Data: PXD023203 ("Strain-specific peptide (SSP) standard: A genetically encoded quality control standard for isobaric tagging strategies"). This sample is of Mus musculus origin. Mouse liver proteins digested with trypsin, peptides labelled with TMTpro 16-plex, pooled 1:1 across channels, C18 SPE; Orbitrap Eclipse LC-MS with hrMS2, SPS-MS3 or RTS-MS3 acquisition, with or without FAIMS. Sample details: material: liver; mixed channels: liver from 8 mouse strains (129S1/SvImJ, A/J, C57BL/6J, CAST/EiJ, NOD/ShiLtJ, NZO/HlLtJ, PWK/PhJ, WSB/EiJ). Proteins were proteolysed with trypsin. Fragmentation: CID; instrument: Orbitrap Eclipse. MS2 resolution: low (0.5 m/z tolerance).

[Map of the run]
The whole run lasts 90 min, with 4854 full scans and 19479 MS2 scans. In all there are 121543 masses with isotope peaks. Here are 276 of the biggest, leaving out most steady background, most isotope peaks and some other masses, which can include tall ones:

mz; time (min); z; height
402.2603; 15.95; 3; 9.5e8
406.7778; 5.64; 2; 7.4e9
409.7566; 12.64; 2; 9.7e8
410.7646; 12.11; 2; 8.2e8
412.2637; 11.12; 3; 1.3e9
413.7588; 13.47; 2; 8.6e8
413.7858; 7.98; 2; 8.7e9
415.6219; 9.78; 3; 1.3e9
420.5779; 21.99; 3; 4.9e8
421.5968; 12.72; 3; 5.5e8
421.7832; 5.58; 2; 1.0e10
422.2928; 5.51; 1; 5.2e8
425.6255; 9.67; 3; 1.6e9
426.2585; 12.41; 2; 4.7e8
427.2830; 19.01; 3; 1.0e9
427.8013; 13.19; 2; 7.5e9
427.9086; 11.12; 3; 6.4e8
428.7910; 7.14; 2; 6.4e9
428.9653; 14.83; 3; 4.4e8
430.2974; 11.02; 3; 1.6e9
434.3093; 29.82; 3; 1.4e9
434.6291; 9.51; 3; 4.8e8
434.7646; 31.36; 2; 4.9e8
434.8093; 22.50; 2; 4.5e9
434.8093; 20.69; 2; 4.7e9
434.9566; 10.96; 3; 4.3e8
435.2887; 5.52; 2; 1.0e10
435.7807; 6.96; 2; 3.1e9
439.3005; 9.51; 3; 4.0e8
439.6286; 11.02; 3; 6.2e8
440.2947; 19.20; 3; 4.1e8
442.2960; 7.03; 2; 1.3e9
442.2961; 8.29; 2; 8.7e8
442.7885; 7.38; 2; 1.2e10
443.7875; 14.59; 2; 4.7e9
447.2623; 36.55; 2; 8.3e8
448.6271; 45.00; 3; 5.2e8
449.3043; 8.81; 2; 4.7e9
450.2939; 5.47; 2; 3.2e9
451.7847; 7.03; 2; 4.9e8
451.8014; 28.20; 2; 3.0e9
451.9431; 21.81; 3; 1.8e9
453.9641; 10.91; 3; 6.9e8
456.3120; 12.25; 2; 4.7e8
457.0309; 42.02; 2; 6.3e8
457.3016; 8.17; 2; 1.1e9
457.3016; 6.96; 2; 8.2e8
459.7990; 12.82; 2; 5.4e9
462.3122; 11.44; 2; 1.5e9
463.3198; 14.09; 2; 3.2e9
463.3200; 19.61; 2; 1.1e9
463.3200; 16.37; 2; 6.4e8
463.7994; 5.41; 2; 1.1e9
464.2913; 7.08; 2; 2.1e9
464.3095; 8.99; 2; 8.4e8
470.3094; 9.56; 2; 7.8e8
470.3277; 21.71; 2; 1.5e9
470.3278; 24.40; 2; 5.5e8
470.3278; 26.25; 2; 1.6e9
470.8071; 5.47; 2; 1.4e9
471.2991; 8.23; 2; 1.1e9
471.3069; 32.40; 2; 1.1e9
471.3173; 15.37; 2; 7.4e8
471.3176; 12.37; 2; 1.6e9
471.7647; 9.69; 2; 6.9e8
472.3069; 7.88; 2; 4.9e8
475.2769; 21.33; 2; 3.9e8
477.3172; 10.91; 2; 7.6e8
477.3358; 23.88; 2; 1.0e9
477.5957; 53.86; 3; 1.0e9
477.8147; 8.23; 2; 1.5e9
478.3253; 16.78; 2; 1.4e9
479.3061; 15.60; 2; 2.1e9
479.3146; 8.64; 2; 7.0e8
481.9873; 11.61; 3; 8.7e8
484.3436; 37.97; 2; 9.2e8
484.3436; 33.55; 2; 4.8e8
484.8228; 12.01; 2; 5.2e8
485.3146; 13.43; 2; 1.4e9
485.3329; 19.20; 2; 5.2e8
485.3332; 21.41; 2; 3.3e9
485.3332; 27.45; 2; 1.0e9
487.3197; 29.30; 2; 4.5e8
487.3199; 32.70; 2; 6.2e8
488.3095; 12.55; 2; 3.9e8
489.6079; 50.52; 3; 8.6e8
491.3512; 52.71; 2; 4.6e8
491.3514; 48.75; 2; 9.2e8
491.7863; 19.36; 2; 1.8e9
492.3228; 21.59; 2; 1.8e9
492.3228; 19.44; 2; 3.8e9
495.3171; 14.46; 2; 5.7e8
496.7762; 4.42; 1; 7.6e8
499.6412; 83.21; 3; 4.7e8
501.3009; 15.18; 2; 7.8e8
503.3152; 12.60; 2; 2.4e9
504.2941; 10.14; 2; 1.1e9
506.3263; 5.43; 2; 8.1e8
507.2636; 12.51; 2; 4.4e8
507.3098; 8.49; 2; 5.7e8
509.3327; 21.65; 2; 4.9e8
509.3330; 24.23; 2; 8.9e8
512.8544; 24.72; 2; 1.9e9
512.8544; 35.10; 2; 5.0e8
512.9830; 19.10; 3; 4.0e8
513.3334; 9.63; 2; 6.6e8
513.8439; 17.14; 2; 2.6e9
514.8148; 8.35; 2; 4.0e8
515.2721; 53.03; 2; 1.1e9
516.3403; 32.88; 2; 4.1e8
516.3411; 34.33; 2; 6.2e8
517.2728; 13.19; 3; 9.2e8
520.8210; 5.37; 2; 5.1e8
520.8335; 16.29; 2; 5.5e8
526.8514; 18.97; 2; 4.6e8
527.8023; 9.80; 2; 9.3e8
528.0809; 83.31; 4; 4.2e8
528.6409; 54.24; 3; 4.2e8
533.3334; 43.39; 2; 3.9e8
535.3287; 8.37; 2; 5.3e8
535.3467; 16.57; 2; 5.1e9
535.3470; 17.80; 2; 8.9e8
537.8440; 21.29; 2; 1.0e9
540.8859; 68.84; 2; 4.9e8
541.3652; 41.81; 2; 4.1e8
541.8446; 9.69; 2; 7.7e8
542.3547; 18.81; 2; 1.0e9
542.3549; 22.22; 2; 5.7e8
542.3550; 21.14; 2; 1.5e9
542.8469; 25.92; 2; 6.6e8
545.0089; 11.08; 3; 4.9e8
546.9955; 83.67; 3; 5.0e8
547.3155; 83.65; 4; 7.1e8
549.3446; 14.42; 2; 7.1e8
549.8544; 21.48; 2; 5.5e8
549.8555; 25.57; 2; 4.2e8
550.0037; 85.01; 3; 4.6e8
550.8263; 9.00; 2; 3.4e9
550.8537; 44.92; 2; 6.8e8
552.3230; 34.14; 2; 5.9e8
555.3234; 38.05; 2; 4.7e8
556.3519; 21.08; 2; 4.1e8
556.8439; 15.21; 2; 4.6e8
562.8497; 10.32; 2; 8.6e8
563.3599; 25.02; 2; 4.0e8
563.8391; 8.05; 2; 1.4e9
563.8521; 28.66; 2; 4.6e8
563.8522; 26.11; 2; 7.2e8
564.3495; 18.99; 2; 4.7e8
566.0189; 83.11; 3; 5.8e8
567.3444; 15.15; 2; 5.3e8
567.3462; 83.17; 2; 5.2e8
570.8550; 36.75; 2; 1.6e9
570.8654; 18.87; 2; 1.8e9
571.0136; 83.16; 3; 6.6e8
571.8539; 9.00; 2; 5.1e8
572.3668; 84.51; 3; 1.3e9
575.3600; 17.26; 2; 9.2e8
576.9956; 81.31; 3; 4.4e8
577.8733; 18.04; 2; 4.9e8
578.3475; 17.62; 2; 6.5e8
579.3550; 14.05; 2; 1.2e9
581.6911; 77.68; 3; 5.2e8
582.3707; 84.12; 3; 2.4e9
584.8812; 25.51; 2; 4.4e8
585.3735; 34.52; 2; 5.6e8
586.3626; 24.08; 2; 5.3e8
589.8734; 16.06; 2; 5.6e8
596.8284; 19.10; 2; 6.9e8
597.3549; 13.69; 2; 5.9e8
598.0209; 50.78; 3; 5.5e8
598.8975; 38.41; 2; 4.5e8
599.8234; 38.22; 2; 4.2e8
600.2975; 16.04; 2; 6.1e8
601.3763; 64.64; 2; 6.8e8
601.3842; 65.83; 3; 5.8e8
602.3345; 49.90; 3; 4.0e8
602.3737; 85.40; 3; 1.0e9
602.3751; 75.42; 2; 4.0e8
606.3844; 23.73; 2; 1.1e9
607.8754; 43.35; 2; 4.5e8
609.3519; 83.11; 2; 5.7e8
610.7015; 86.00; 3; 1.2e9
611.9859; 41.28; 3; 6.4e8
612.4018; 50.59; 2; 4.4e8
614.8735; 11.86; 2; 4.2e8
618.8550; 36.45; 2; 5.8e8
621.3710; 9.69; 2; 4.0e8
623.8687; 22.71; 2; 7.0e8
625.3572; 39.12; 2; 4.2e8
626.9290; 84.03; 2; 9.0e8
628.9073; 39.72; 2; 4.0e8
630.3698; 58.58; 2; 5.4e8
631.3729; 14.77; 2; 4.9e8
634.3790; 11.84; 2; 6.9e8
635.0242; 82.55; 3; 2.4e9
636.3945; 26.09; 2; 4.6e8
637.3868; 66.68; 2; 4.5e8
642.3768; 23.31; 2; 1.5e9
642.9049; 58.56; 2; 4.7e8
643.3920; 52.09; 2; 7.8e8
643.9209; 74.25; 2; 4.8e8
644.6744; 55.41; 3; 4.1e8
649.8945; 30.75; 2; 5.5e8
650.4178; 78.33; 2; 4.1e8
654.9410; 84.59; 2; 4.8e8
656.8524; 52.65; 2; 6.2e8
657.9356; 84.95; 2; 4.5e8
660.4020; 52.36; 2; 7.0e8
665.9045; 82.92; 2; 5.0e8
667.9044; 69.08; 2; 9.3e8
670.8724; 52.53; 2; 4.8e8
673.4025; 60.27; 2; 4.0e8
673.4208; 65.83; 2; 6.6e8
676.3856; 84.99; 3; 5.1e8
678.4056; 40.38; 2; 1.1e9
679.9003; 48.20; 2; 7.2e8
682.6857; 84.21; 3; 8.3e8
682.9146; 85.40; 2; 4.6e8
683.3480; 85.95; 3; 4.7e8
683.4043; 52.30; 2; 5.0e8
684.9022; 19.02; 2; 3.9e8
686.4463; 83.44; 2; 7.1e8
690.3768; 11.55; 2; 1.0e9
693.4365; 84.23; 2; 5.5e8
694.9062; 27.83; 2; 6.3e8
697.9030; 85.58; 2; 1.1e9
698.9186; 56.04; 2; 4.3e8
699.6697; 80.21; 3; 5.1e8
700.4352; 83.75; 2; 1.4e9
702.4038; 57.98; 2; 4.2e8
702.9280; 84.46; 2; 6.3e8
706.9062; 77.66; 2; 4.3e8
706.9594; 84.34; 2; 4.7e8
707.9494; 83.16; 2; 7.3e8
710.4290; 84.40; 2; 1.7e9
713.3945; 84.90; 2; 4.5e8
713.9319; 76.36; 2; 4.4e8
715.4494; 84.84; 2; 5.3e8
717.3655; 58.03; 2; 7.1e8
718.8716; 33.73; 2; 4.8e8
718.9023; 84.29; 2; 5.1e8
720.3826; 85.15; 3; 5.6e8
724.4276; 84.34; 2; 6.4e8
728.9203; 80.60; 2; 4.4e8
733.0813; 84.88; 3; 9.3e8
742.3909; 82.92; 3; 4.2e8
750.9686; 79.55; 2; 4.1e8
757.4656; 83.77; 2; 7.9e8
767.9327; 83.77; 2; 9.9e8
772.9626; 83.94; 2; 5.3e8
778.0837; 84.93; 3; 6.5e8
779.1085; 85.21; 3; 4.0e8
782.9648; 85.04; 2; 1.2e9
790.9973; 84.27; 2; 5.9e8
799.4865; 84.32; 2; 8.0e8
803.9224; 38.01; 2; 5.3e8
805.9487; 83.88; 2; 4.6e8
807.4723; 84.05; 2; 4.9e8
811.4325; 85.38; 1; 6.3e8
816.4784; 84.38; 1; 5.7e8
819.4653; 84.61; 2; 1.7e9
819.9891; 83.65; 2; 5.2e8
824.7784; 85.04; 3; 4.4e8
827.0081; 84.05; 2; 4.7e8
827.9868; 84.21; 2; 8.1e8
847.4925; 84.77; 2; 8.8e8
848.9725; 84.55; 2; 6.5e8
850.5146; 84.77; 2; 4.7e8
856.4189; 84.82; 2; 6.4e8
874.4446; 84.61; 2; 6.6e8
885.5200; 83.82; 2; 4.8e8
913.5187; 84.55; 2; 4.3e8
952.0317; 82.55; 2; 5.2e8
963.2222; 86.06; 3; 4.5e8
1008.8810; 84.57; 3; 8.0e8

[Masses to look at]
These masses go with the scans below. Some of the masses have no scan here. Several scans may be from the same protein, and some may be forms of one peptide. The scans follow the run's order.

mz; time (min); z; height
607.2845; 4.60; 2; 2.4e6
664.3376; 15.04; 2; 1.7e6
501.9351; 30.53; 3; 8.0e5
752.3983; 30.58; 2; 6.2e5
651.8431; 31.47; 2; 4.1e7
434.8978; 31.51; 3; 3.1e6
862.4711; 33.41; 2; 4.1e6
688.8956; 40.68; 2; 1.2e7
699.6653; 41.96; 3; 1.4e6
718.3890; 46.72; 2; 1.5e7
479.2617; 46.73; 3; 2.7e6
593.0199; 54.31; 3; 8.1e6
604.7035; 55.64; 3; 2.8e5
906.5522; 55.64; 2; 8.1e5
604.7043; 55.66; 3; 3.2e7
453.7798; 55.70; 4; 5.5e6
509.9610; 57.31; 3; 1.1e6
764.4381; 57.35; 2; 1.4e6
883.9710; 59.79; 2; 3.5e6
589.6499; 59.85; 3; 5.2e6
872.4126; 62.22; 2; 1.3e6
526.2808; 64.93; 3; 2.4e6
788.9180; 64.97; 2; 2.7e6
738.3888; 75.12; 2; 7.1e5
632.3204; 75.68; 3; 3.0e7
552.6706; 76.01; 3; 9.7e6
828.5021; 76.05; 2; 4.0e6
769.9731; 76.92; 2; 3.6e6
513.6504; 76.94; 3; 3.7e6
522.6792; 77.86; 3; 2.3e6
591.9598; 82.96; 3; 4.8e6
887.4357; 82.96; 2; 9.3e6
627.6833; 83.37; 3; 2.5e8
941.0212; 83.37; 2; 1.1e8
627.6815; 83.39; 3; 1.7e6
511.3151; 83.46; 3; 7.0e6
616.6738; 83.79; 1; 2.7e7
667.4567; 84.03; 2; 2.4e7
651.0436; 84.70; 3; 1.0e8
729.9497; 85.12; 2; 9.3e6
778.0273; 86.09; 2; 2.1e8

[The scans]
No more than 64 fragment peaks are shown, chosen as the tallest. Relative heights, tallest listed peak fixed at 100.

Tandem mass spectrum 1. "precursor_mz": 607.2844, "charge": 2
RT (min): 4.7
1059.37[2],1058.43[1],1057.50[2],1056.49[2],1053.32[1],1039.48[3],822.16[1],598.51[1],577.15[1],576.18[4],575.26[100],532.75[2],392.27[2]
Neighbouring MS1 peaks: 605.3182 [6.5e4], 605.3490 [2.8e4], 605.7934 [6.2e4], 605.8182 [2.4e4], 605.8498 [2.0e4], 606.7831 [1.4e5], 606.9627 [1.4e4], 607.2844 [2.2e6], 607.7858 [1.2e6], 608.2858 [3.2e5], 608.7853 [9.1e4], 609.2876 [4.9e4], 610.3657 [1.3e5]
Ions assigned:
| m/z | ion |
|---|---|
| 392.27 | b1+ |
| 1039.48 | b6+ |
Potential peptides:
  (+304.21)-SPC(+57.02)M(+15.99)QDR (highly likely)
Protein: Cytochrome P450 2C29 (Cyp2c29, Q64458) (or a close relative)

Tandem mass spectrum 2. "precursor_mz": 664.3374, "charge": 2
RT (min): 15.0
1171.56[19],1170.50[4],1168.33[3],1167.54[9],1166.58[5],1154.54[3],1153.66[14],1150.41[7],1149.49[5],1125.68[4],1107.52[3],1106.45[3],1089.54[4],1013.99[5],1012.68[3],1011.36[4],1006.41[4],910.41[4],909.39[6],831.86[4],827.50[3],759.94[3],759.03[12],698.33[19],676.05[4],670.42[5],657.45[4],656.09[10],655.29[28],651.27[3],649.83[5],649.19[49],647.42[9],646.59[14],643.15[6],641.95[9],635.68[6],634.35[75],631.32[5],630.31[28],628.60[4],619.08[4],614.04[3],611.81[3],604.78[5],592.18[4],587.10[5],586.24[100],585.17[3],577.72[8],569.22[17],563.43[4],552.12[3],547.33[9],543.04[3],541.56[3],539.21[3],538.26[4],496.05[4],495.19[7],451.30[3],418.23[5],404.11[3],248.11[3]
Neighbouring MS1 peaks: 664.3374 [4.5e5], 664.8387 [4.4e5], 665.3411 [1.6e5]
Ions assigned:
| m/z | ion |
|---|---|
| 569.22 | b2+ |
| 630.31 | y5+ |
| 631.32 | y5+ M+1 |
| 655.29 | precursor-H2O++ |
| 670.42 | a3+ |
| 698.33 | b3+ |
| 759.03 | y6+ |
| 759.94 | y6+ M+1 |
| 1006.41 | b6+ |
| 1153.66 | b7+ |
| 1154.54 | b7+ M+1 |
Potential peptides:
  (+304.21)-IEEHGNFR and a sodium ion in place of a proton (+21.982 Da), position not fixed by the fragments (highly likely)
Protein: Major urinary protein 17 (Mup17, B5X0G2)

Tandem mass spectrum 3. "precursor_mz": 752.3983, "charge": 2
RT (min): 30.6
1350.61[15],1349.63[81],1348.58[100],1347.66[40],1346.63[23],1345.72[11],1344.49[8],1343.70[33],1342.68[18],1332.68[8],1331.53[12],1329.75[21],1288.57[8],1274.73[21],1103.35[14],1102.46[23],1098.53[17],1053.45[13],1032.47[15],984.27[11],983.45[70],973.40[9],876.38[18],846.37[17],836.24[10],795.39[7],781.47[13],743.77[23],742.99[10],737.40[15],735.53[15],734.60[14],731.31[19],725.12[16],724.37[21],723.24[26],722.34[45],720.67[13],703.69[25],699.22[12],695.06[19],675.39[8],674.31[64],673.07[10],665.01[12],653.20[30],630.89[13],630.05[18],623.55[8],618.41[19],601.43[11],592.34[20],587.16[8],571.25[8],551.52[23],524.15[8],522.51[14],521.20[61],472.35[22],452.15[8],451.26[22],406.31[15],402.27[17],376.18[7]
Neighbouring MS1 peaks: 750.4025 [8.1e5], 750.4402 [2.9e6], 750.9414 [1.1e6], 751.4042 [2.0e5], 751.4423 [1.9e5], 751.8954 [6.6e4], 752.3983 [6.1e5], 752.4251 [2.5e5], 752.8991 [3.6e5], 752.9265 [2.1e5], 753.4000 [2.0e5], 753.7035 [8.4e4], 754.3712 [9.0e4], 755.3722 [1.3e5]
Ions assigned:
| m/z | ion |
|---|---|
| 402.27 | y3+ |
| 406.31 | b1+ |
| 521.20 | b2+ |
| 592.34 | b3+ |
| 601.43 | b8++ |
| 781.47 | y6+ |
| 836.24 | b5+ |
| 973.40 | b6+ |
| 983.45 | y8+ |
| 984.27 | y8+ M+1 |
| 1098.53 | y9+ |
| 1102.46 | b7+ |
| 1103.35 | b7+ M+1 |
| 1329.75 | b9+ |
Potential peptides:
  (+304.21)-TDAMIHEVQR (almost certain)
Protein: Cytochrome P450 2C29 (Cyp2c29, Q64458) (or a close relative)

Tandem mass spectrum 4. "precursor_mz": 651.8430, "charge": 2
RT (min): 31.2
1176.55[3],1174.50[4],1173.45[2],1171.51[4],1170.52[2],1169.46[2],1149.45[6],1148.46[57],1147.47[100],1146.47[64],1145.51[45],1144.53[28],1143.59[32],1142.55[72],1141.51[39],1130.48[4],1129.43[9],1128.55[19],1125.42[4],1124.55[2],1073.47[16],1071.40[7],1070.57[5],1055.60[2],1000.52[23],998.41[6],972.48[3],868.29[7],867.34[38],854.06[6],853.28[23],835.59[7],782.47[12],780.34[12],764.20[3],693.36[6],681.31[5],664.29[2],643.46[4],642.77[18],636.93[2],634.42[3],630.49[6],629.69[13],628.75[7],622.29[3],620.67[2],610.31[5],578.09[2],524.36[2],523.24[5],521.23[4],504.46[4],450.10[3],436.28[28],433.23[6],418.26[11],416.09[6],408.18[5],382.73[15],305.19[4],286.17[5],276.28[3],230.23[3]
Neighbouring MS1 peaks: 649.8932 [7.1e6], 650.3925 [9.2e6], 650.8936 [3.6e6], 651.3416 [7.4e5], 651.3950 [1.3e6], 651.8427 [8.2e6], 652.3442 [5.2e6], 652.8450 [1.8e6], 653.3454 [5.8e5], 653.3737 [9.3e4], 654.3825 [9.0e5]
Ions assigned:
| m/z | ion |
|---|---|
| 286.17 | y2-NH3+ |
| 408.18 | a1+ |
| 433.23 | y3-NH3+ |
| 436.28 | b1+ |
| 450.10 | y3+ |
| 521.23 | y4+ |
| 523.24 | b2+ |
| 610.31 | b3+ |
| 622.29 | y5+ |
| 642.77 | precursor-H2O++ |
| 681.31 | b4+ |
| 693.36 | y6+ |
| 780.34 | y7+ |
| 782.47 | b5+ |
| 853.28 | b6+ |
| 867.34 | y8+ |
| 868.29 | y8+ M+1 |
| 972.48 | a7+ |
| 1000.52 | b7+ |
| 1128.55 | b8+ |
| 1129.43 | b8+ M+1 |
Potential peptides:
  (+304.21)-MSSATAFQR (almost certain)
Protein: Microsomal glutathione S-transferase 1 (Mgst1, Q91VS7)

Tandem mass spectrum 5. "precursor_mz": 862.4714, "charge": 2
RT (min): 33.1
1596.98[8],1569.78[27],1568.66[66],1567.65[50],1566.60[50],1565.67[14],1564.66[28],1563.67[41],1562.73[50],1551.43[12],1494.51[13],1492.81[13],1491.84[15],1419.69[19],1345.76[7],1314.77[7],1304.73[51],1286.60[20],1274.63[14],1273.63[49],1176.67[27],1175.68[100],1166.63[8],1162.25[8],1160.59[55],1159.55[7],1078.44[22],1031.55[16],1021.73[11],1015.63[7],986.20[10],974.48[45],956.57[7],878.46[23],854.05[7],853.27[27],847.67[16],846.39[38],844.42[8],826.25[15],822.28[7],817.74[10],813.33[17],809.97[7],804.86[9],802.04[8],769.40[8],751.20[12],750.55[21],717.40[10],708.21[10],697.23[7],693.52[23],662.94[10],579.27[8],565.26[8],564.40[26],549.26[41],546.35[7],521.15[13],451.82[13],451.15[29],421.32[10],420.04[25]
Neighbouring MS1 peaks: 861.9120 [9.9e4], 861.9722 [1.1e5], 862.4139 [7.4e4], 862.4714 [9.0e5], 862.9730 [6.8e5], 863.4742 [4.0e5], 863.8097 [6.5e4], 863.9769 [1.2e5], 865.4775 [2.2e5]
Ions assigned:
| m/z | ion |
|---|---|
| 521.15 | a2+ |
| 546.35 | y2-H2O+ |
| 549.26 | b2+ |
| 564.40 | y2+ |
| 565.26 | y2+ M+1 |
| 579.27 | y8-H2O++ |
| 693.52 | y3+ |
| 717.40 | b4+ |
| 750.55 | y4+ |
| 846.39 | b5+ |
| 853.27 | precursor-H2O++ |
| 878.46 | y5+ |
| 956.57 | b6-H2O+ |
| 974.48 | b6+ |
| 1031.55 | b7+ |
| 1160.59 | b8+ |
| 1175.68 | y8+ |
| 1176.67 | y8+ M+1 |
| 1273.63 | b9+ |
| 1274.63 | b9+ M+1 |
| 1304.73 | y9+ |
Potential peptides:
  (+304.21)-DEPAEQGELK(+304.21) (almost certain)
Protein: Hypoxia up-regulated protein 1 (Hyou1, Q9JKR6)

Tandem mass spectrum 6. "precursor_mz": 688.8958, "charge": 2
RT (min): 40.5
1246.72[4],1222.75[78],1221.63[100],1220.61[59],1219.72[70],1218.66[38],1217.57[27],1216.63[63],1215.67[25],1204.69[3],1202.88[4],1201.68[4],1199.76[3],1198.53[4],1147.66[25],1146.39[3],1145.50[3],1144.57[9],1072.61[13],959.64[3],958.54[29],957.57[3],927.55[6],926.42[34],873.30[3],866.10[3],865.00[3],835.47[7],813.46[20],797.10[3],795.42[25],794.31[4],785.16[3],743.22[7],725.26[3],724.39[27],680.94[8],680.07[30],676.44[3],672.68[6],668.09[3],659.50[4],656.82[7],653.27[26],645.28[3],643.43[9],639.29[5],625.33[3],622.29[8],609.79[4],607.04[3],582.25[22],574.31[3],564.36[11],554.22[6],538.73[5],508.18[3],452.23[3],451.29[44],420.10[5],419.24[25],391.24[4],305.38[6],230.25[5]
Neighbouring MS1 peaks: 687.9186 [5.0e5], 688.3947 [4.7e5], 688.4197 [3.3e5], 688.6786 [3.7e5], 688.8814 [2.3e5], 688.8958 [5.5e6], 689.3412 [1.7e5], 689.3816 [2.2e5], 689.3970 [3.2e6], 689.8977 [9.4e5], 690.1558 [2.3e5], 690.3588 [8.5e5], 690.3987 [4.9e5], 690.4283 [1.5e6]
Ions assigned:
| m/z | ion |
|---|---|
| 391.24 | a1+ |
| 419.24 | b1+ |
| 420.10 | b1+ M+1 |
| 451.29 | y1+ |
| 452.23 | y1+ M+1 |
| 564.36 | y2-H2O+ |
| 582.25 | y2+ |
| 625.33 | a3+ |
| 653.27 | y3+ or b3+ |
| 680.07 | precursor-H2O++ |
| 724.39 | y4+ or b4+ |
| 794.31 | y5-NH3+ |
| 795.42 | b5+ |
| 926.42 | b6+ |
| 927.55 | b6+ M+1 |
| 958.54 | y6+ |
| 959.64 | y6+ M+1 |
Potential peptides:
  (+304.21)-NFSAAMK(+304.21) (highly likely)
Protein: Protein SON (Son, Q9QX47)

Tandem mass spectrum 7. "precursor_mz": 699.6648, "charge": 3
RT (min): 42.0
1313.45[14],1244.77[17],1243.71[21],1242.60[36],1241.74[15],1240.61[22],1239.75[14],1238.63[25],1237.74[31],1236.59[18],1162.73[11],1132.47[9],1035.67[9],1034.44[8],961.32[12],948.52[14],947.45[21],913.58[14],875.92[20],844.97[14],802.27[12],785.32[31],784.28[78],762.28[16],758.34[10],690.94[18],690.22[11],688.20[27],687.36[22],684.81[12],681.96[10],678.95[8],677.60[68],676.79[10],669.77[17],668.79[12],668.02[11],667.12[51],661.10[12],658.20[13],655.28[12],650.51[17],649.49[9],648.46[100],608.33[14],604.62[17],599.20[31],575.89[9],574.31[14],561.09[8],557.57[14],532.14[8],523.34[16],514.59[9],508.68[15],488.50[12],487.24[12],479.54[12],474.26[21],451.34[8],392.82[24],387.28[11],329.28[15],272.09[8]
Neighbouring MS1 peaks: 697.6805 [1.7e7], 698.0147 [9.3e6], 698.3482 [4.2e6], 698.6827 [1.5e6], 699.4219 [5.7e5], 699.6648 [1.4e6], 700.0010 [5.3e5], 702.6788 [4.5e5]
Ions assigned:
| m/z | ion |
|---|---|
| 687.36 | y5+ |
| 688.20 | y12++ |
| 784.28 | y6-H2O+ |
| 785.32 | y6-H2O+ M+1 |
| 802.27 | y6+ |
| 961.32 | b14++ |
| 1035.67 | b6+ |
Potential peptides:
  (+304.21)-DWN(+0.98)GRTSTADYAMFR at M+1 (highly likely)
Protein: Fibrinogen gamma chain (Fgg, Q8VCM7)

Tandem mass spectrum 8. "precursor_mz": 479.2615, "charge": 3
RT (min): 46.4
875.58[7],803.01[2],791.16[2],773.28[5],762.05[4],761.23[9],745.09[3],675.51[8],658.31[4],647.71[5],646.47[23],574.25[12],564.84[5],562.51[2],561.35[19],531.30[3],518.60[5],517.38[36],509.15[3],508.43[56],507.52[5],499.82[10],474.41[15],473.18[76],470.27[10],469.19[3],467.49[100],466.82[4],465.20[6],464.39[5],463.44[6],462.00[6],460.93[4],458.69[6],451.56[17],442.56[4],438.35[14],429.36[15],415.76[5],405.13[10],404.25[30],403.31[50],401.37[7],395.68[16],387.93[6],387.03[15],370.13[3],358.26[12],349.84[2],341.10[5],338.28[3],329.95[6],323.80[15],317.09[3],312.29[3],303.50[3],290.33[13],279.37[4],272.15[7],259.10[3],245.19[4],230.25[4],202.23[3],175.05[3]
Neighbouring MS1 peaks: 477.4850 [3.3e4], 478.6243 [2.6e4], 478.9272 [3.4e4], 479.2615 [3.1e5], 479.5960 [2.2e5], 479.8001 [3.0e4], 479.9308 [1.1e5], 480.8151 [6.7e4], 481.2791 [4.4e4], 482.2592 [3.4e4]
Ions assigned:
| m/z | ion |
|---|---|
| 175.05 | y1+ |
| 290.33 | y2+ |
| 323.80 | b3++ |
| 338.28 | y6++ |
| 395.68 | y7++ |
| 403.31 | y3+ |
| 429.36 | b5-H2O++ |
| 438.35 | b5++ |
| 517.38 | b2+ or b7++ |
| 561.35 | y5+ |
| 562.51 | y5+ M+1 |
| 574.25 | b8++ |
| 646.47 | b3+ |
| 675.51 | y6+ |
| 875.58 | b5+ |
Potential peptides:
  (+304.21)-VLEDNSALDR (almost certain)
Protein: Dipeptidyl peptidase 4 (Dpp4, P28843)

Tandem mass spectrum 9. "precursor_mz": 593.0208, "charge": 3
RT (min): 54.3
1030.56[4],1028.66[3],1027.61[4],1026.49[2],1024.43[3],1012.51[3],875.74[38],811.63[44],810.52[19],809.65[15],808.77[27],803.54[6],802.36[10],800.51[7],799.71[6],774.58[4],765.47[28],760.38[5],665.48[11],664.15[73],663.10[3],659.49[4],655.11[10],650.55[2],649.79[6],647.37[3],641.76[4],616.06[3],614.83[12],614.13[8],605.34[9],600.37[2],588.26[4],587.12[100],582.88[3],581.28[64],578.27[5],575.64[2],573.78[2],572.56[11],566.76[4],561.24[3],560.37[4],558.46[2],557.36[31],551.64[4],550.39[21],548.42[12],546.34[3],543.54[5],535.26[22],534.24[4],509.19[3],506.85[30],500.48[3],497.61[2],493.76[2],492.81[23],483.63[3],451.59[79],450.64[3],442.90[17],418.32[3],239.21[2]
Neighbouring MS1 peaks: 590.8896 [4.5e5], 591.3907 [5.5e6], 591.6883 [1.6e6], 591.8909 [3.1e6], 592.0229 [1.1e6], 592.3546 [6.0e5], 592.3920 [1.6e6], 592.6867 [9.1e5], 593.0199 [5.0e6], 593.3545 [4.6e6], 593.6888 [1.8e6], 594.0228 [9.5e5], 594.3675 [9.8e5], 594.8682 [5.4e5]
Ions assigned:
| m/z | ion |
|---|---|
| 418.32 | b1+ |
| 442.90 | y5-H2O++ |
| 451.59 | y5++ or y1+ |
| 506.85 | b6++ |
| 546.34 | b2+ |
| 548.42 | b7-H2O++ |
| 550.39 | y2+ |
| 557.36 | b7++ |
| 587.12 | precursor-H2O+++ |
| 605.34 | b8-H2O++ |
| 614.83 | b8++ |
| 647.37 | y3-NH3+ |
| 655.11 | b9-H2O++ |
| 659.49 | b3+ |
| 664.15 | b9++ |
| 760.38 | b4+ |
| 765.47 | y4+ |
| 875.74 | b5+ |
| 1012.51 | b6+ |
Potential peptides:
  (+304.21)-IQLTDHTNVK(+304.21) (almost certain)
Protein: Dipeptidyl peptidase 4 (Dpp4, P28843)

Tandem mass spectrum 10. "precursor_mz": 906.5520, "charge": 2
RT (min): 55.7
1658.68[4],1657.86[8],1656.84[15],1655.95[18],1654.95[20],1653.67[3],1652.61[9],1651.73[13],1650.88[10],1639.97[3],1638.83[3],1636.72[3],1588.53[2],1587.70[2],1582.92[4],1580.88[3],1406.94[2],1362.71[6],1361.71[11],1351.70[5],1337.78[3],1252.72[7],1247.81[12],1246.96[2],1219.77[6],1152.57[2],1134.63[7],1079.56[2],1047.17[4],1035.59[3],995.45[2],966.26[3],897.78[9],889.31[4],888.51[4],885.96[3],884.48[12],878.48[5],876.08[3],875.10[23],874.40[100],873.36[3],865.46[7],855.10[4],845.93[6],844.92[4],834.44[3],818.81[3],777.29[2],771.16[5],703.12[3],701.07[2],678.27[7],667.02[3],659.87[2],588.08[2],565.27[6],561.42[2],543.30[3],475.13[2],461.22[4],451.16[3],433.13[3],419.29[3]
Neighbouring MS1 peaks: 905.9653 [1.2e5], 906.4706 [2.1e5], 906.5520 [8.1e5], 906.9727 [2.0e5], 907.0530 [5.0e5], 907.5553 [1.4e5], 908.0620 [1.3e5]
Ions assigned:
| m/z | ion |
|---|---|
| 451.16 | y1+ |
| 461.22 | b1+ |
| 543.30 | b2-NH3+ |
| 565.27 | y2+ |
| 678.27 | y3+ |
| 878.48 | y5+ |
| 897.78 | precursor-H2O++ |
| 1035.59 | b7+ |
| 1134.63 | b8+ |
| 1219.77 | a9+ |
| 1247.81 | b9+ |
| 1252.72 | y9+ |
| 1351.70 | y10+ |
| 1361.71 | b10+ |
| 1362.71 | b10+ M+1 |
Potential peptides:
  (+304.21)-RVPGGYTVINK(+304.21) (almost certain)
Protein: Homogentisate 1,2-dioxygenase (Hgd, O09173)

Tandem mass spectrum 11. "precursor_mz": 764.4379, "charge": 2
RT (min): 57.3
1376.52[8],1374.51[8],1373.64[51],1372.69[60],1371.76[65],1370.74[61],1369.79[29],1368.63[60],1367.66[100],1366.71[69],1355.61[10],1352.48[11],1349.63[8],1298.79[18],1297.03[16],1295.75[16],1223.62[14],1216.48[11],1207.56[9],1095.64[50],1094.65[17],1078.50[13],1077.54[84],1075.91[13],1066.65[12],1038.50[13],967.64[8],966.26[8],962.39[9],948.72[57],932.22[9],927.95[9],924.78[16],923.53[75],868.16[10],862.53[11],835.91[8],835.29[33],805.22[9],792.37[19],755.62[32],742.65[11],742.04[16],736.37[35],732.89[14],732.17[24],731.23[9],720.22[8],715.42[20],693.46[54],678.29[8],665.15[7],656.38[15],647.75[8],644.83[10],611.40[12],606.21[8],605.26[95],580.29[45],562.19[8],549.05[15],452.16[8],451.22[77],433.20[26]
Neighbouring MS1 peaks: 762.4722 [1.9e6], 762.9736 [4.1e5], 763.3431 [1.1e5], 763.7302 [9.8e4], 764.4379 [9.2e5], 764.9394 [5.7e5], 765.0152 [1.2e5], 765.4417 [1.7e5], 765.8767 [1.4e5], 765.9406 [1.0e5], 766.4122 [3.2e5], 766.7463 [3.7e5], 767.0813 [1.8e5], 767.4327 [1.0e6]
Ions assigned:
| m/z | ion |
|---|---|
| 433.20 | b1+ |
| 451.22 | y1+ |
| 452.16 | y1+ M+1 |
| 580.29 | y2+ |
| 605.26 | b3+ |
| 606.21 | b3+ M+1 |
| 693.46 | y3+ |
| 736.37 | b4+ |
| 755.62 | precursor-H2O++ |
| 792.37 | y4+ |
| 835.29 | b5+ |
| 923.53 | y5+ |
| 948.72 | b6+ |
| 1038.50 | y6+ |
| 1077.54 | b7+ |
| 1078.50 | b7+ M+1 |
| 1095.64 | y7+ |
Potential peptides:
  (+304.21)-QGDMVLEK(+304.21) (almost certain)
Protein: Mitochondrial inner membrane m-AAA protease component AFG3L2 (Afg3l2, Q8JZQ2)

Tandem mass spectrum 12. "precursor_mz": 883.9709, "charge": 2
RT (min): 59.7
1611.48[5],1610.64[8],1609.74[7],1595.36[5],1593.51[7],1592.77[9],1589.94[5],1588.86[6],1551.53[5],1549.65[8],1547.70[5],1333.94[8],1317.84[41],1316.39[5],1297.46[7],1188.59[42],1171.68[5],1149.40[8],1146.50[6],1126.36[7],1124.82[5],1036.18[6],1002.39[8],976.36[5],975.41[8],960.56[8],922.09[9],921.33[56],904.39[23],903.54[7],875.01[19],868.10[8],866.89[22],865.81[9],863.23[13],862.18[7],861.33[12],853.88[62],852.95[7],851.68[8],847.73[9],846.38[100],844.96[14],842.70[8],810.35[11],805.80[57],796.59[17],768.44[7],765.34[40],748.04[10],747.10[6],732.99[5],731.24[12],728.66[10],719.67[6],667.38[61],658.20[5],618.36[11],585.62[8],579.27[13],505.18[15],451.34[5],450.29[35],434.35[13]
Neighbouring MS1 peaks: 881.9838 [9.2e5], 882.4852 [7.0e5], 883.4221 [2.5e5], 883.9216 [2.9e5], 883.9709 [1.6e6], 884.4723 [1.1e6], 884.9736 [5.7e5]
Ions assigned:
| m/z | ion |
|---|---|
| 434.35 | b1+ |
| 450.29 | y4+ |
| 451.34 | y4+ M+1 |
| 505.18 | b2+ |
| 579.27 | y5+ |
| 618.36 | b3+ |
| 667.38 | y12++ |
| 731.24 | b4+ |
| 765.34 | y7+ |
| 846.38 | b5+ |
| 875.01 | precursor-H2O++ |
| 903.54 | y8-H2O+ |
| 904.39 | y8-NH3+ |
| 921.33 | y8+ |
| 1002.39 | b6+ |
| 1149.40 | y10+ |
| 1171.68 | b8-NH3+ |
| 1188.59 | b8+ |
| 1317.84 | b9+ |
| 1592.77 | b12+ |
Potential peptides:
  (+304.21)-EALIDRGEEFAGR (almost certain)
Protein: Cytochrome P450 2C29 (Cyp2c29, Q64458)

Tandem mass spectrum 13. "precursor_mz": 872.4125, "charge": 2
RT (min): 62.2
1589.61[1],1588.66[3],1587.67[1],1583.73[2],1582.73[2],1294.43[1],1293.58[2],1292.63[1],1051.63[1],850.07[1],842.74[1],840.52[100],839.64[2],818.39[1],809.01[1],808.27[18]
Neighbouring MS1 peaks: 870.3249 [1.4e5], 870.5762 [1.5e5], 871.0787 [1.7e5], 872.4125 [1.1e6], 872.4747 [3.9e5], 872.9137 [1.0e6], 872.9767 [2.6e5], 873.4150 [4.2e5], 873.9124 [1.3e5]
Ions assigned: no ion series assigned
Potential peptides:
  (+304.21)-M(+15.99)MFM(+15.99)SSATAFQR (about even)
  (+304.21)-M(+15.99)M(+15.99)FMSSATAFQR (less likely)
  (+304.21)-MM(+15.99)FM(+15.99)SSATAFQR (less likely)
The doubt is over which residue is modified.
Protein: Microsomal glutathione S-transferase 1 (Mgst1, Q91VS7)

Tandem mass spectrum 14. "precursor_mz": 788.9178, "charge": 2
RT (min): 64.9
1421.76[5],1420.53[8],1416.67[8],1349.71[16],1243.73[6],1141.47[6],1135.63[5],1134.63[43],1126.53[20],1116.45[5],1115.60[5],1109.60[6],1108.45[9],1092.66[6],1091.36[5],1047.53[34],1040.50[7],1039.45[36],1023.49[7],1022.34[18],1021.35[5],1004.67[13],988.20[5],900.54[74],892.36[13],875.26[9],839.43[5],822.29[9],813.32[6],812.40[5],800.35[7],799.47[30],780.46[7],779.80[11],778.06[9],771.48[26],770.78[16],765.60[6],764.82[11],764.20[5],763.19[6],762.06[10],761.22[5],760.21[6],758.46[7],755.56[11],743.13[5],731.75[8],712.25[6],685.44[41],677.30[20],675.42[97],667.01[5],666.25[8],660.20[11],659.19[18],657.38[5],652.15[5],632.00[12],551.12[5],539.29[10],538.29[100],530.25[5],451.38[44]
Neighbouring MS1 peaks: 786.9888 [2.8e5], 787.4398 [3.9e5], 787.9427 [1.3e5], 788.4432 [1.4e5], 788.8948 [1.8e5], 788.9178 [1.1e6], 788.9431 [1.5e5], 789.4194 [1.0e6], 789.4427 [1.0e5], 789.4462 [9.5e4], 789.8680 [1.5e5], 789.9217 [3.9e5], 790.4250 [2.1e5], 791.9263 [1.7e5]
Ions assigned:
| m/z | ion |
|---|---|
| 451.38 | y1+ |
| 530.25 | b5+ |
| 538.29 | y2+ |
| 539.29 | y2+ M+1 |
| 632.00 | y8++ |
| 675.42 | y9++ |
| 677.30 | b6+ |
| 685.44 | y3+ |
| 779.80 | precursor-H2O++ |
| 799.47 | y4+ |
| 800.35 | y4+ M+1 |
| 892.36 | b8+ |
| 900.54 | y5+ |
| 1039.45 | b9+ |
| 1040.50 | b9+ M+1 |
| 1047.53 | y6+ |
| 1108.45 | b10-H2O+ |
| 1126.53 | b10+ |
| 1134.63 | y7+ |
| 1135.63 | y7+ M+1 |
| 1349.71 | y9+ |
Potential peptides:
  NISQSFTNFSK(+304.21) (almost certain)
Protein: Cytochrome P450 2C29 (Cyp2c29, Q64458)

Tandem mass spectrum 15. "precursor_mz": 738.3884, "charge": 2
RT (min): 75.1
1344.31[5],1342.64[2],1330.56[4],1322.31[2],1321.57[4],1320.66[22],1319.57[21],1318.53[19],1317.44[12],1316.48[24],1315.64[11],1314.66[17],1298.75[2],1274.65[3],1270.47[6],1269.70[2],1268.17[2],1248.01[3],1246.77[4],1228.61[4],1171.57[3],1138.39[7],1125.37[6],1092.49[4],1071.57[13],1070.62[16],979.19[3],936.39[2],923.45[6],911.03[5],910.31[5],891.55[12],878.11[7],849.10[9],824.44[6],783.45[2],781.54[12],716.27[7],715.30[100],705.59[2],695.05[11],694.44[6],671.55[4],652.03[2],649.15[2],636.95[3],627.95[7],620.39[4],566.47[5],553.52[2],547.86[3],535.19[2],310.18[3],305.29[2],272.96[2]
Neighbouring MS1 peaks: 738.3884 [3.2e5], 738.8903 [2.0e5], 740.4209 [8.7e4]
Ions assigned:
| m/z | ion |
|---|---|
| 535.19 | b2-H2O+ |
| 553.52 | b2+ |
| 566.47 | y4+ |
| 695.05 | y5+ |
| 781.54 | b4+ |
| 824.44 | y6+ |
| 910.31 | b5+ |
| 923.45 | y7+ |
| 1070.62 | y8+ |
| 1071.57 | y8+ M+1 |
Potential peptides:
  (+304.21)-TFVEES(+27.99)IYR (less likely)
Protein: Aldehyde dehydrogenase X, mitochondrial (Aldh1b1, Q9CZS1), if the peptide is right

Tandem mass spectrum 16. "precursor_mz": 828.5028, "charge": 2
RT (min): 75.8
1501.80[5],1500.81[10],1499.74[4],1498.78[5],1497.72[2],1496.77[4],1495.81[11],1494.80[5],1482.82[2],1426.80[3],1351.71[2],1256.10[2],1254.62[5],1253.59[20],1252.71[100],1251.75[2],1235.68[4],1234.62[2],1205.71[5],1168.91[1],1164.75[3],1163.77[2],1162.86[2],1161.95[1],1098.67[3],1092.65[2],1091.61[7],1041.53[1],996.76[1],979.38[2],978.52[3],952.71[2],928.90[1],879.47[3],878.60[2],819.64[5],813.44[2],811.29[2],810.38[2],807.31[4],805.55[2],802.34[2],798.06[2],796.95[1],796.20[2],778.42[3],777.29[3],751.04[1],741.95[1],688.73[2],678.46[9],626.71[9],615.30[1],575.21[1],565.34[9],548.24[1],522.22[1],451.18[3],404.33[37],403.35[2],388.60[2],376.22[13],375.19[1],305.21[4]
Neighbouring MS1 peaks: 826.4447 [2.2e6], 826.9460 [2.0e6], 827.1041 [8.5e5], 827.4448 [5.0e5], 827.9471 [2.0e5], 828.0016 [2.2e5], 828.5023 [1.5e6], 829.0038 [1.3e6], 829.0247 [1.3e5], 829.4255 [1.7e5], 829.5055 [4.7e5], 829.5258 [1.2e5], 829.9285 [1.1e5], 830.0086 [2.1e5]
Compared with scan 10, this peptide measures about 156.10 Da lighter. The peaks in common include that scan's y1+, y2+, y3+, y5+ and y9+. Shifted by that mass: that scan's b7+ to 879.47 (b6+ here), b8+ to 978.52 (b7+ here), b9+ to 1091.61 (b8+ here), b10+ to 1205.71 (b9+ here).
Ions assigned:
| m/z | ion |
|---|---|
| 376.22 | a1+ |
| 404.33 | b1+ |
| 451.18 | y1+ |
| 565.34 | y2+ |
| 626.71 | y9++ |
| 678.46 | y3+ |
| 778.42 | b5+ |
| 819.64 | precursor-H2O++ |
| 878.60 | y5+ |
| 879.47 | b6+ |
| 978.52 | b7+ |
| 979.38 | b7+ M+1 |
| 1091.61 | b8+ |
| 1092.65 | b8+ M+1 |
| 1098.67 | y7+ |
| 1205.71 | b9+ |
| 1235.68 | y9-NH3+ |
| 1252.71 | y9+ |
| 1253.59 | y9+ M+1 |
Potential peptides:
  (+304.21)-VPGGYTVINK(+304.21) (almost certain)
Protein: Homogentisate 1,2-dioxygenase (Hgd, O09173)

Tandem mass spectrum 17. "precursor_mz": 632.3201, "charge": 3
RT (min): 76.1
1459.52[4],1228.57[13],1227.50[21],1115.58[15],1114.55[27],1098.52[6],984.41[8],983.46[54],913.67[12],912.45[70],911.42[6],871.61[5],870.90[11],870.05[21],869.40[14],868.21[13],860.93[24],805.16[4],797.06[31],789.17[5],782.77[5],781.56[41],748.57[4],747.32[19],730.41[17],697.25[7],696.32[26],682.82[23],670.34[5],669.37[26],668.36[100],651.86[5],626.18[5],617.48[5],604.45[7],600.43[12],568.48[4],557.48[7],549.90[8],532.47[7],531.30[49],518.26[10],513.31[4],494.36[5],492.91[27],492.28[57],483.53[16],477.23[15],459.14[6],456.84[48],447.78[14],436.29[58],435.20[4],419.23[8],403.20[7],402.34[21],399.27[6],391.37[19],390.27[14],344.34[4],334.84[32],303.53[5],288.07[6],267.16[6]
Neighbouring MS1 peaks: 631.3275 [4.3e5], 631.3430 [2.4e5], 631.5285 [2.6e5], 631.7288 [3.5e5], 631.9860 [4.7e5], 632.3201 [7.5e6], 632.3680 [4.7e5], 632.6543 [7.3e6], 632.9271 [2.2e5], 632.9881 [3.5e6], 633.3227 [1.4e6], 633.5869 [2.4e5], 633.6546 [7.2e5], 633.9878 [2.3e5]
Against scan 3, the neutral mass is about 391.16 Da heavier. Shared peaks include that scan's y3+, y6+ and y9+. Shifted by that mass, divided by the ion's charge: scan 3's b5+ to 1227.50 (b8+ here), b8++ to 797.06 (b11++ here).
Ions assigned:
| m/z | ion |
|---|---|
| 267.16 | b2++ |
| 334.84 | y5++ |
| 391.37 | y6++ |
| 399.27 | b4++ |
| 402.34 | y3+ |
| 403.20 | y3+ M+1 |
| 436.29 | b1+ |
| 456.84 | y7++ |
| 483.53 | b6-H2O++ or y8-H2O++ |
| 492.28 | y8++ or b6++ |
| 513.31 | y4-H2O+ |
| 531.30 | y4+ |
| 532.47 | y4+ M+1 |
| 549.90 | y9++ |
| 600.43 | y10++ |
| 668.36 | y5+ |
| 669.37 | y5+ M+1 |
| 682.82 | b9++ |
| 696.32 | b3+ |
| 697.25 | b3+ M+1 |
| 730.41 | y12++ |
| 747.32 | b10++ |
| 781.56 | y6+ |
| 797.06 | b11++ |
| 860.93 | b12++ |
| 912.45 | y7+ or b5+ |
| 983.46 | b6+ or y8+ |
| 1098.52 | y9+ |
| 1114.55 | b7+ |
| 1115.58 | b7+ M+1 |
| 1227.50 | b8+ |
| 1228.57 | b8+ M+1 |
Potential peptides:
  (+304.21)-MPYTDAMIHEVQR (almost certain)
Protein: Cytochrome P450 2C29 (Cyp2c29, Q64458) (or a close relative)

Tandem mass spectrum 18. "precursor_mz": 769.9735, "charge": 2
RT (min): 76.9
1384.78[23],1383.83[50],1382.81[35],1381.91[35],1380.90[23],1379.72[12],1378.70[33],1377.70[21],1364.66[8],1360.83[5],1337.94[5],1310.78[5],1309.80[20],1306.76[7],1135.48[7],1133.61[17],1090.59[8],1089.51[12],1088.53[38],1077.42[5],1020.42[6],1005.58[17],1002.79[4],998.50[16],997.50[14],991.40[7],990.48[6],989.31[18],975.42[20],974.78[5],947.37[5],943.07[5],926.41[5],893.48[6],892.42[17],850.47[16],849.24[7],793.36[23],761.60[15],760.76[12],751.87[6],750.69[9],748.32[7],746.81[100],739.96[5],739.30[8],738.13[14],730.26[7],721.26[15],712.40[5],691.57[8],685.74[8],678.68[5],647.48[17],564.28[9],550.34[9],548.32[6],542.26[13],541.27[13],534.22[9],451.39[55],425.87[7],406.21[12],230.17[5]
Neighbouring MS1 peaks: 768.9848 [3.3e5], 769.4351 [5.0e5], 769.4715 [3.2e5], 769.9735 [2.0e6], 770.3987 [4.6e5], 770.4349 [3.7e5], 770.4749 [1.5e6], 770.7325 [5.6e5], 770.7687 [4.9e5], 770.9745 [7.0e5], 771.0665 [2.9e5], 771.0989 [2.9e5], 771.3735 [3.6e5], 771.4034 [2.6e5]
Ions assigned:
| m/z | ion |
|---|---|
| 406.21 | b1+ |
| 451.39 | y1+ |
| 534.22 | b2+ |
| 564.28 | y2+ |
| 647.48 | b3+ |
| 760.76 | precursor-H2O++ |
| 793.36 | y4+ |
| 892.42 | y5+ |
| 893.48 | y5+ M+1 |
| 975.42 | b6+ |
| 1005.58 | y6+ |
| 1088.53 | b7+ |
| 1089.51 | b7+ M+1 |
| 1133.61 | y7+ |
Potential peptides:
  (+304.21)-TQLVS(+27.99)NLK(+304.21) (highly likely)
Protein: Aspartate aminotransferase, mitochondrial (Got2, P05202)

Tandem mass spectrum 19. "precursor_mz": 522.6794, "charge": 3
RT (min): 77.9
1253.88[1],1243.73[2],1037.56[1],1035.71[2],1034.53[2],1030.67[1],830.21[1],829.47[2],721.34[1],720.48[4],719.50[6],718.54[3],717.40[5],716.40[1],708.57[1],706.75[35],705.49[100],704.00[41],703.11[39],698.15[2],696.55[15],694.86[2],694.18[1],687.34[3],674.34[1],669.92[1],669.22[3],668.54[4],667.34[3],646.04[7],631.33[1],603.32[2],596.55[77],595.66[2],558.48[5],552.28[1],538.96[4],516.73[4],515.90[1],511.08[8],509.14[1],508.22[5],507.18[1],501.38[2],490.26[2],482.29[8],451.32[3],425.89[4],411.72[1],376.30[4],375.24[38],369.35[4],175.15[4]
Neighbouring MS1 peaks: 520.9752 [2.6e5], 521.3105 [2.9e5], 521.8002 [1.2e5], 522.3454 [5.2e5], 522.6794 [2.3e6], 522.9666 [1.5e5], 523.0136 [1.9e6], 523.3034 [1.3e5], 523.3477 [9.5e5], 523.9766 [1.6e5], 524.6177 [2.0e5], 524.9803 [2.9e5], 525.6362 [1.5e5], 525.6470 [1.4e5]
Ions assigned:
| m/z | ion |
|---|---|
| 175.15 | y1+ |
| 369.35 | b1++ |
| 375.24 | y3+ |
| 376.30 | y3+ M+1 |
| 425.89 | b2++ |
| 482.29 | b3++ |
| 490.26 | y4+ |
| 516.73 | precursor-H2O+++ |
| 538.96 | b4++ |
| 596.55 | b5++ |
| 603.32 | y5+ |
| 646.04 | b6++ |
| 696.55 | b7++ |
| 716.40 | y6+ |
| 829.47 | y7+ |
Potential peptides:
  (+304.21)-K(+304.21)LIIDVTR (almost certain)
Protein: Ras GTPase-activating-like protein IQGAP2 (Iqgap2, Q3UQ44)

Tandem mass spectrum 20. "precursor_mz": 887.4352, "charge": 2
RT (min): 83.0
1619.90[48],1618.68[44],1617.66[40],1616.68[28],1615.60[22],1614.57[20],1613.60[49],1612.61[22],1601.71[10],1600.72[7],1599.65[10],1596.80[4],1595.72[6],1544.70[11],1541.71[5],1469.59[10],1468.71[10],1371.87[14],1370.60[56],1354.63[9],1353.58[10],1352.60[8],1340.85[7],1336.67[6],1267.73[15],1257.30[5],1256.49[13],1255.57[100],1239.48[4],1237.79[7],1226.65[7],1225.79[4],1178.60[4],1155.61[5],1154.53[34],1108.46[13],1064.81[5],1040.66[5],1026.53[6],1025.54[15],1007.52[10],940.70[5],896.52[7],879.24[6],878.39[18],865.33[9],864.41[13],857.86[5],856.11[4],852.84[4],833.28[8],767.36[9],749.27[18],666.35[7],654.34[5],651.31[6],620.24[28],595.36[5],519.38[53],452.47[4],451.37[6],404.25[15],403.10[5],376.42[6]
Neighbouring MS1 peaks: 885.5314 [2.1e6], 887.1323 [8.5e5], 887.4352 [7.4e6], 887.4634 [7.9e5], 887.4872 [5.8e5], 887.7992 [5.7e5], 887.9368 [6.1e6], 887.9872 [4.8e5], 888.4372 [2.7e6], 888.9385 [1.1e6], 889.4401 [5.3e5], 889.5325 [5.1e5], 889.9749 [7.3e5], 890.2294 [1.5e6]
Ions assigned:
| m/z | ion |
|---|---|
| 376.42 | a1+ |
| 403.10 | y3-NH3+ |
| 404.25 | b1+ |
| 519.38 | b2+ |
| 620.24 | y5+ |
| 666.35 | b3+ |
| 749.27 | y6+ |
| 767.36 | b4+ |
| 896.52 | b5+ |
| 1007.52 | y8+ or b6-H2O+ |
| 1025.54 | b6+ |
| 1026.53 | b6+ M+1 |
| 1108.46 | y9+ |
| 1154.53 | b7+ |
| 1155.61 | b7+ M+1 |
| 1255.57 | y10+ |
| 1256.49 | y10+ M+1 |
| 1267.73 | b8+ |
| 1336.67 | b9-H2O+ |
| 1352.60 | y11-H2O+ |
| 1353.58 | y11-NH3+ |
| 1370.60 | y11+ |
| 1468.71 | b10+ |
| 1469.59 | b10+ M+1 |
| 1599.65 | b11+ |
| 1600.72 | b11+ M+1 |
Potential peptides:
  (+304.21)-VDFTEEEISNMR (almost certain)
Protein: Ras GTPase-activating-like protein IQGAP2 (Iqgap2, Q3UQ44)

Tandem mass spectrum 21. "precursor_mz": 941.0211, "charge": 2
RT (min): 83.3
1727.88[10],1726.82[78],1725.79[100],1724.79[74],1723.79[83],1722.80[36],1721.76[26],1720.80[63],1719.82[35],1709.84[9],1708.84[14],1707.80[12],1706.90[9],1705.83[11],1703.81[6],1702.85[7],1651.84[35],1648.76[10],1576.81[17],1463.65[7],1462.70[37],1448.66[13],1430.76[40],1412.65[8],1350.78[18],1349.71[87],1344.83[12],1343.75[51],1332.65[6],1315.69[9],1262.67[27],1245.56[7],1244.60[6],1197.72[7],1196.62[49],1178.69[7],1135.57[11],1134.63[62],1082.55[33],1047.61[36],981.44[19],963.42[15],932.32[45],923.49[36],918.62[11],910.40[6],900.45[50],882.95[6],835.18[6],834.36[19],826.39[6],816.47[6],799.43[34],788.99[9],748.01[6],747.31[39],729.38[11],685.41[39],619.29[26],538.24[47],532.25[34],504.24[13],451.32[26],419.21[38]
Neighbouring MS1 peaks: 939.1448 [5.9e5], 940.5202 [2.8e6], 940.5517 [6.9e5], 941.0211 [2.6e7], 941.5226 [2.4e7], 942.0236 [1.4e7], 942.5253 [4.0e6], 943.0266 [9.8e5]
Against scan 14, this peptide measures about 304.21 Da heavier. The peaks in common include that scan's y1+, y2+, y3+, y4+, y5+, y6+, y7+ and y9+. Moved by the same mass: scan 14's b5+ to 834.36, b6+ to 981.44, b8+ to 1196.62, b9+ to 1343.75, b10+ to 1430.76.
Ions assigned:
| m/z | ion |
|---|---|
| 419.21 | b1+ |
| 451.32 | y1+ |
| 504.24 | a2+ |
| 532.25 | b2+ |
| 538.24 | y2+ |
| 619.29 | b3+ |
| 685.41 | y3+ |
| 729.38 | b4-H2O+ |
| 747.31 | b4+ |
| 799.43 | y4+ |
| 816.47 | b5-H2O+ |
| 834.36 | b5+ |
| 835.18 | b5+ M+1 |
| 900.45 | y5+ |
| 932.32 | precursor-H2O++ |
| 963.42 | b6-H2O+ |
| 981.44 | b6+ |
| 1047.61 | y6+ |
| 1082.55 | b7+ |
| 1134.63 | y7+ |
| 1135.57 | y7+ M+1 |
| 1178.69 | b8-H2O+ |
| 1196.62 | b8+ |
| 1197.72 | b8+ M+1 |
| 1244.60 | y8-H2O+ |
| 1245.56 | y8-NH3+ |
| 1262.67 | y8+ |
| 1315.69 | a9+ |
| 1332.65 | y9-NH3+ |
| 1343.75 | b9+ |
| 1344.83 | b9+ M+1 |
| 1349.71 | y9+ |
| 1350.78 | y9+ M+1 |
| 1412.65 | b10-H2O+ |
| 1430.76 | b10+ |
| 1462.70 | y10+ |
| 1463.65 | y10+ M+1 |
Potential peptides:
  (+304.21)-NISQSFTNFSK(+304.21) (almost certain)
Protein: Cytochrome P450 2C29 (Cyp2c29, Q64458)

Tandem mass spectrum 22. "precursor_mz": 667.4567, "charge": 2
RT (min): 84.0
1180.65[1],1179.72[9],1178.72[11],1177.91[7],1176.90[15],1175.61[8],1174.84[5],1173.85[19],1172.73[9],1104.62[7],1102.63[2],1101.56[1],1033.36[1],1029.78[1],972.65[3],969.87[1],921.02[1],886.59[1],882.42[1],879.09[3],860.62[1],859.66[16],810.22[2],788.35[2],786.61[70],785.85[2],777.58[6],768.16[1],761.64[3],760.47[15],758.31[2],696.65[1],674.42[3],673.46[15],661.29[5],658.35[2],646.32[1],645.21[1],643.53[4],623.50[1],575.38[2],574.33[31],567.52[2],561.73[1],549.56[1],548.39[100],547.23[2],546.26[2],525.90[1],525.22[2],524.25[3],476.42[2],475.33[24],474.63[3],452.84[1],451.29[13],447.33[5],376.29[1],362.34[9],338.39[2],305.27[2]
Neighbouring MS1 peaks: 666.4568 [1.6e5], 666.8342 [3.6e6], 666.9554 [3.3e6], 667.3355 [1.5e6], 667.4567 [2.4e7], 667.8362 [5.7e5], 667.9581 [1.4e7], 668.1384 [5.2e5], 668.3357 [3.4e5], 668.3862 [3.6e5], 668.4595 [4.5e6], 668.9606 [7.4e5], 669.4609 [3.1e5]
Ions assigned:
| m/z | ion |
|---|---|
| 362.34 | b1+ |
| 447.33 | a2+ |
| 451.29 | y1+ |
| 475.33 | b2+ |
| 476.42 | b2+ M+1 |
| 548.39 | y2+ |
| 549.56 | y2+ M+1 |
| 574.33 | b3+ |
| 575.38 | b3+ M+1 |
| 643.53 | y3-H2O+ |
| 661.29 | y3+ |
| 673.46 | b4+ |
| 674.42 | b4+ M+1 |
| 760.47 | y4+ |
| 761.64 | y4+ M+1 |
| 786.61 | b5+ |
| 859.66 | y5+ |
| 860.62 | y5+ M+1 |
| 972.65 | y6+ |
Potential peptides:
  (+304.21)-GIVVIPK(+304.21) (highly likely)
Protein: Aldo-keto reductase family 1 member D1 (Akr1d1, Q8VCX1)

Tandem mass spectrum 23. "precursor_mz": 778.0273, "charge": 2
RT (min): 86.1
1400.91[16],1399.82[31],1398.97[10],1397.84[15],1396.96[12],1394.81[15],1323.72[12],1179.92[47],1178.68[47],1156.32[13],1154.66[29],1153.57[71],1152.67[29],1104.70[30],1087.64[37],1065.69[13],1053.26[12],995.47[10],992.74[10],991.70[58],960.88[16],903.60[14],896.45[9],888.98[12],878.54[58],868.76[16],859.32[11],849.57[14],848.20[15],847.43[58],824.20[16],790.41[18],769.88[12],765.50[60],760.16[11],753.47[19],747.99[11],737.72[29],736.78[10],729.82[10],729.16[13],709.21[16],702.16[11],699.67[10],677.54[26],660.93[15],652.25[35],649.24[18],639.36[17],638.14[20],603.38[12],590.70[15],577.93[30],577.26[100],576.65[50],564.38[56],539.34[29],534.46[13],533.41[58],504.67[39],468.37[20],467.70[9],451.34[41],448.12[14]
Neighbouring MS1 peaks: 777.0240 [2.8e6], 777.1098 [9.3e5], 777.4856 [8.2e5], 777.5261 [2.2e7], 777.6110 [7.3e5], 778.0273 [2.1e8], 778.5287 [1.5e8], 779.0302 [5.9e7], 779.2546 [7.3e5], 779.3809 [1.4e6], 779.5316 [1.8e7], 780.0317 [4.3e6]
Ions assigned:
| m/z | ion |
|---|---|
| 451.34 | y1+ |
| 468.37 | b1+ |
| 539.34 | b2+ |
| 564.38 | y2+ |
| 677.54 | y3+ |
| 765.50 | b4+ |
| 878.54 | b5+ |
| 903.60 | y5+ |
| 991.70 | b6+ |
| 992.74 | b6+ M+1 |
| 1087.64 | y7+ |
| 1104.70 | b7+ |
Potential peptides:
  (+304.21)-YAILLLLK(+304.21) (about even)
  (+304.21)-YALLLLLK(+304.21) (about even)
These differ only by I and L, which have the same mass.
Protein: Cytochrome P450 2C29 (Cyp2c29, Q64458) (or a close relative)

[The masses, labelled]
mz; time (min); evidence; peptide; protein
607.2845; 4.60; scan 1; (+304.21)-SPC(+57.02)M(+15.99)QDR; Cyp2c29 (or a close relative)
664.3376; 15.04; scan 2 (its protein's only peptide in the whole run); (+304.21)-IEEHGNFR with a sodium ion in place of a proton (+21.982 Da); the site is not settled; Mup17 (rests on one peptide)
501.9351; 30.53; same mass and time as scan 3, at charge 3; (+304.21)-TDAMIHEVQR; Cyp2c29 (or a close relative)
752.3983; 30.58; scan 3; (+304.21)-TDAMIHEVQR; Cyp2c29 (or a close relative)
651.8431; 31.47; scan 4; (+304.21)-MSSATAFQR; Mgst1
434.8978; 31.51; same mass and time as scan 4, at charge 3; (+304.21)-MSSATAFQR; Mgst1
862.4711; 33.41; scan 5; (+304.21)-DEPAEQGELK(+304.21); Hyou1
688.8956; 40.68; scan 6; (+304.21)-NFSAAMK(+304.21); Son
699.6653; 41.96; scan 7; (+304.21)-DWN(+0.98)GRTSTADYAMFR at M+1; Fgg
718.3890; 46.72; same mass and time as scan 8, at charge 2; (+304.21)-VLEDNSALDR; Dpp4
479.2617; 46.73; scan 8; (+304.21)-VLEDNSALDR; Dpp4
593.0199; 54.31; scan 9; (+304.21)-IQLTDHTNVK(+304.21); Dpp4
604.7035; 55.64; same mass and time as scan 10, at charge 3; (+304.21)-RVPGGYTVINK(+304.21); Hgd
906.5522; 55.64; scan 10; (+304.21)-RVPGGYTVINK(+304.21); Hgd
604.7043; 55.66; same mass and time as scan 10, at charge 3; (+304.21)-RVPGGYTVINK(+304.21); Hgd
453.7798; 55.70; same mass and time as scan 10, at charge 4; (+304.21)-RVPGGYTVINK(+304.21); Hgd
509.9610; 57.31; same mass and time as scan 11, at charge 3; (+304.21)-QGDMVLEK(+304.21); Afg3l2
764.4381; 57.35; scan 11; (+304.21)-QGDMVLEK(+304.21); Afg3l2
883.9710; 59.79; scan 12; (+304.21)-EALIDRGEEFAGR; Cyp2c29
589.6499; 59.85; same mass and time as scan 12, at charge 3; (+304.21)-EALIDRGEEFAGR; Cyp2c29
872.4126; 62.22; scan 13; (+304.21)-M(+15.99)MFM(+15.99)SSATAFQR (site uncertain); Mgst1
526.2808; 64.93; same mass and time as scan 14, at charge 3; NISQSFTNFSK(+304.21); Cyp2c29
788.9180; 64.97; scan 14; NISQSFTNFSK(+304.21); Cyp2c29
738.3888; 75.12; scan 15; (+304.21)-TFVEES(+27.99)IYR (only a guess); Aldh1b1, if the peptide is right
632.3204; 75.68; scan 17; (+304.21)-MPYTDAMIHEVQR; Cyp2c29 (or a close relative)
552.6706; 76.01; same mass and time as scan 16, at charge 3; (+304.21)-VPGGYTVINK(+304.21); Hgd
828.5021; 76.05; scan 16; (+304.21)-VPGGYTVINK(+304.21); Hgd
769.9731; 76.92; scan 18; (+304.21)-TQLVS(+27.99)NLK(+304.21); Got2
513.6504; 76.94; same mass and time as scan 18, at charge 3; (+304.21)-TQLVS(+27.99)NLK(+304.21); Got2
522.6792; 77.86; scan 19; (+304.21)-K(+304.21)LIIDVTR; Iqgap2
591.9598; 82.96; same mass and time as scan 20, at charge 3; (+304.21)-VDFTEEEISNMR; Iqgap2
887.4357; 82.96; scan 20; (+304.21)-VDFTEEEISNMR; Iqgap2
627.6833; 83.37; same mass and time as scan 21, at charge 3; (+304.21)-NISQSFTNFSK(+304.21); Cyp2c29
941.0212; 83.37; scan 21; (+304.21)-NISQSFTNFSK(+304.21); Cyp2c29
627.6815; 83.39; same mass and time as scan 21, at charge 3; (+304.21)-NISQSFTNFSK(+304.21); Cyp2c29
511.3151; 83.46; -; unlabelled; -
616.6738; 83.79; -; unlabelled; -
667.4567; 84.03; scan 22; (+304.21)-GIVVIPK(+304.21); Akr1d1
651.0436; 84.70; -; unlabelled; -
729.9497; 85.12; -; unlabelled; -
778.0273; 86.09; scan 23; (+304.21)-YAILLLLK(+304.21) (I or L uncertain); Cyp2c29 (or a close relative)

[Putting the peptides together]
- Scans 1, 3, 12, 14, 17, 21 and 23: 6 peptides of Cytochrome P450 2C29 (Cyp2c29, Q64458). These scans cover residues 49-59, 85-97, 308-315, 336-342 and 345-357 of its 490 residues. 4 of the peptides could also come from a close relative.
- Scans 4 and 13: 2 peptides of Microsomal glutathione S-transferase 1 (Mgst1, Q91VS7). These scans cover residues 27-38 of its 155 residues.
- Scans 8 and 9: 2 peptides of Dipeptidyl peptidase 4 (Dpp4, P28843). These scans cover residues 428-437 and 487-496 of its 760 residues.
- Scans 10 and 16: 2 peptides of Homogentisate 1,2-dioxygenase (Hgd, O09173). These scans cover residues 238-248 of its 445 residues.
- Scans 19 and 20: 2 peptides of Ras GTPase-activating-like protein IQGAP2 (Iqgap2, Q3UQ44). These scans cover residues 172-183 and 1305-1312 of its 1575 residues.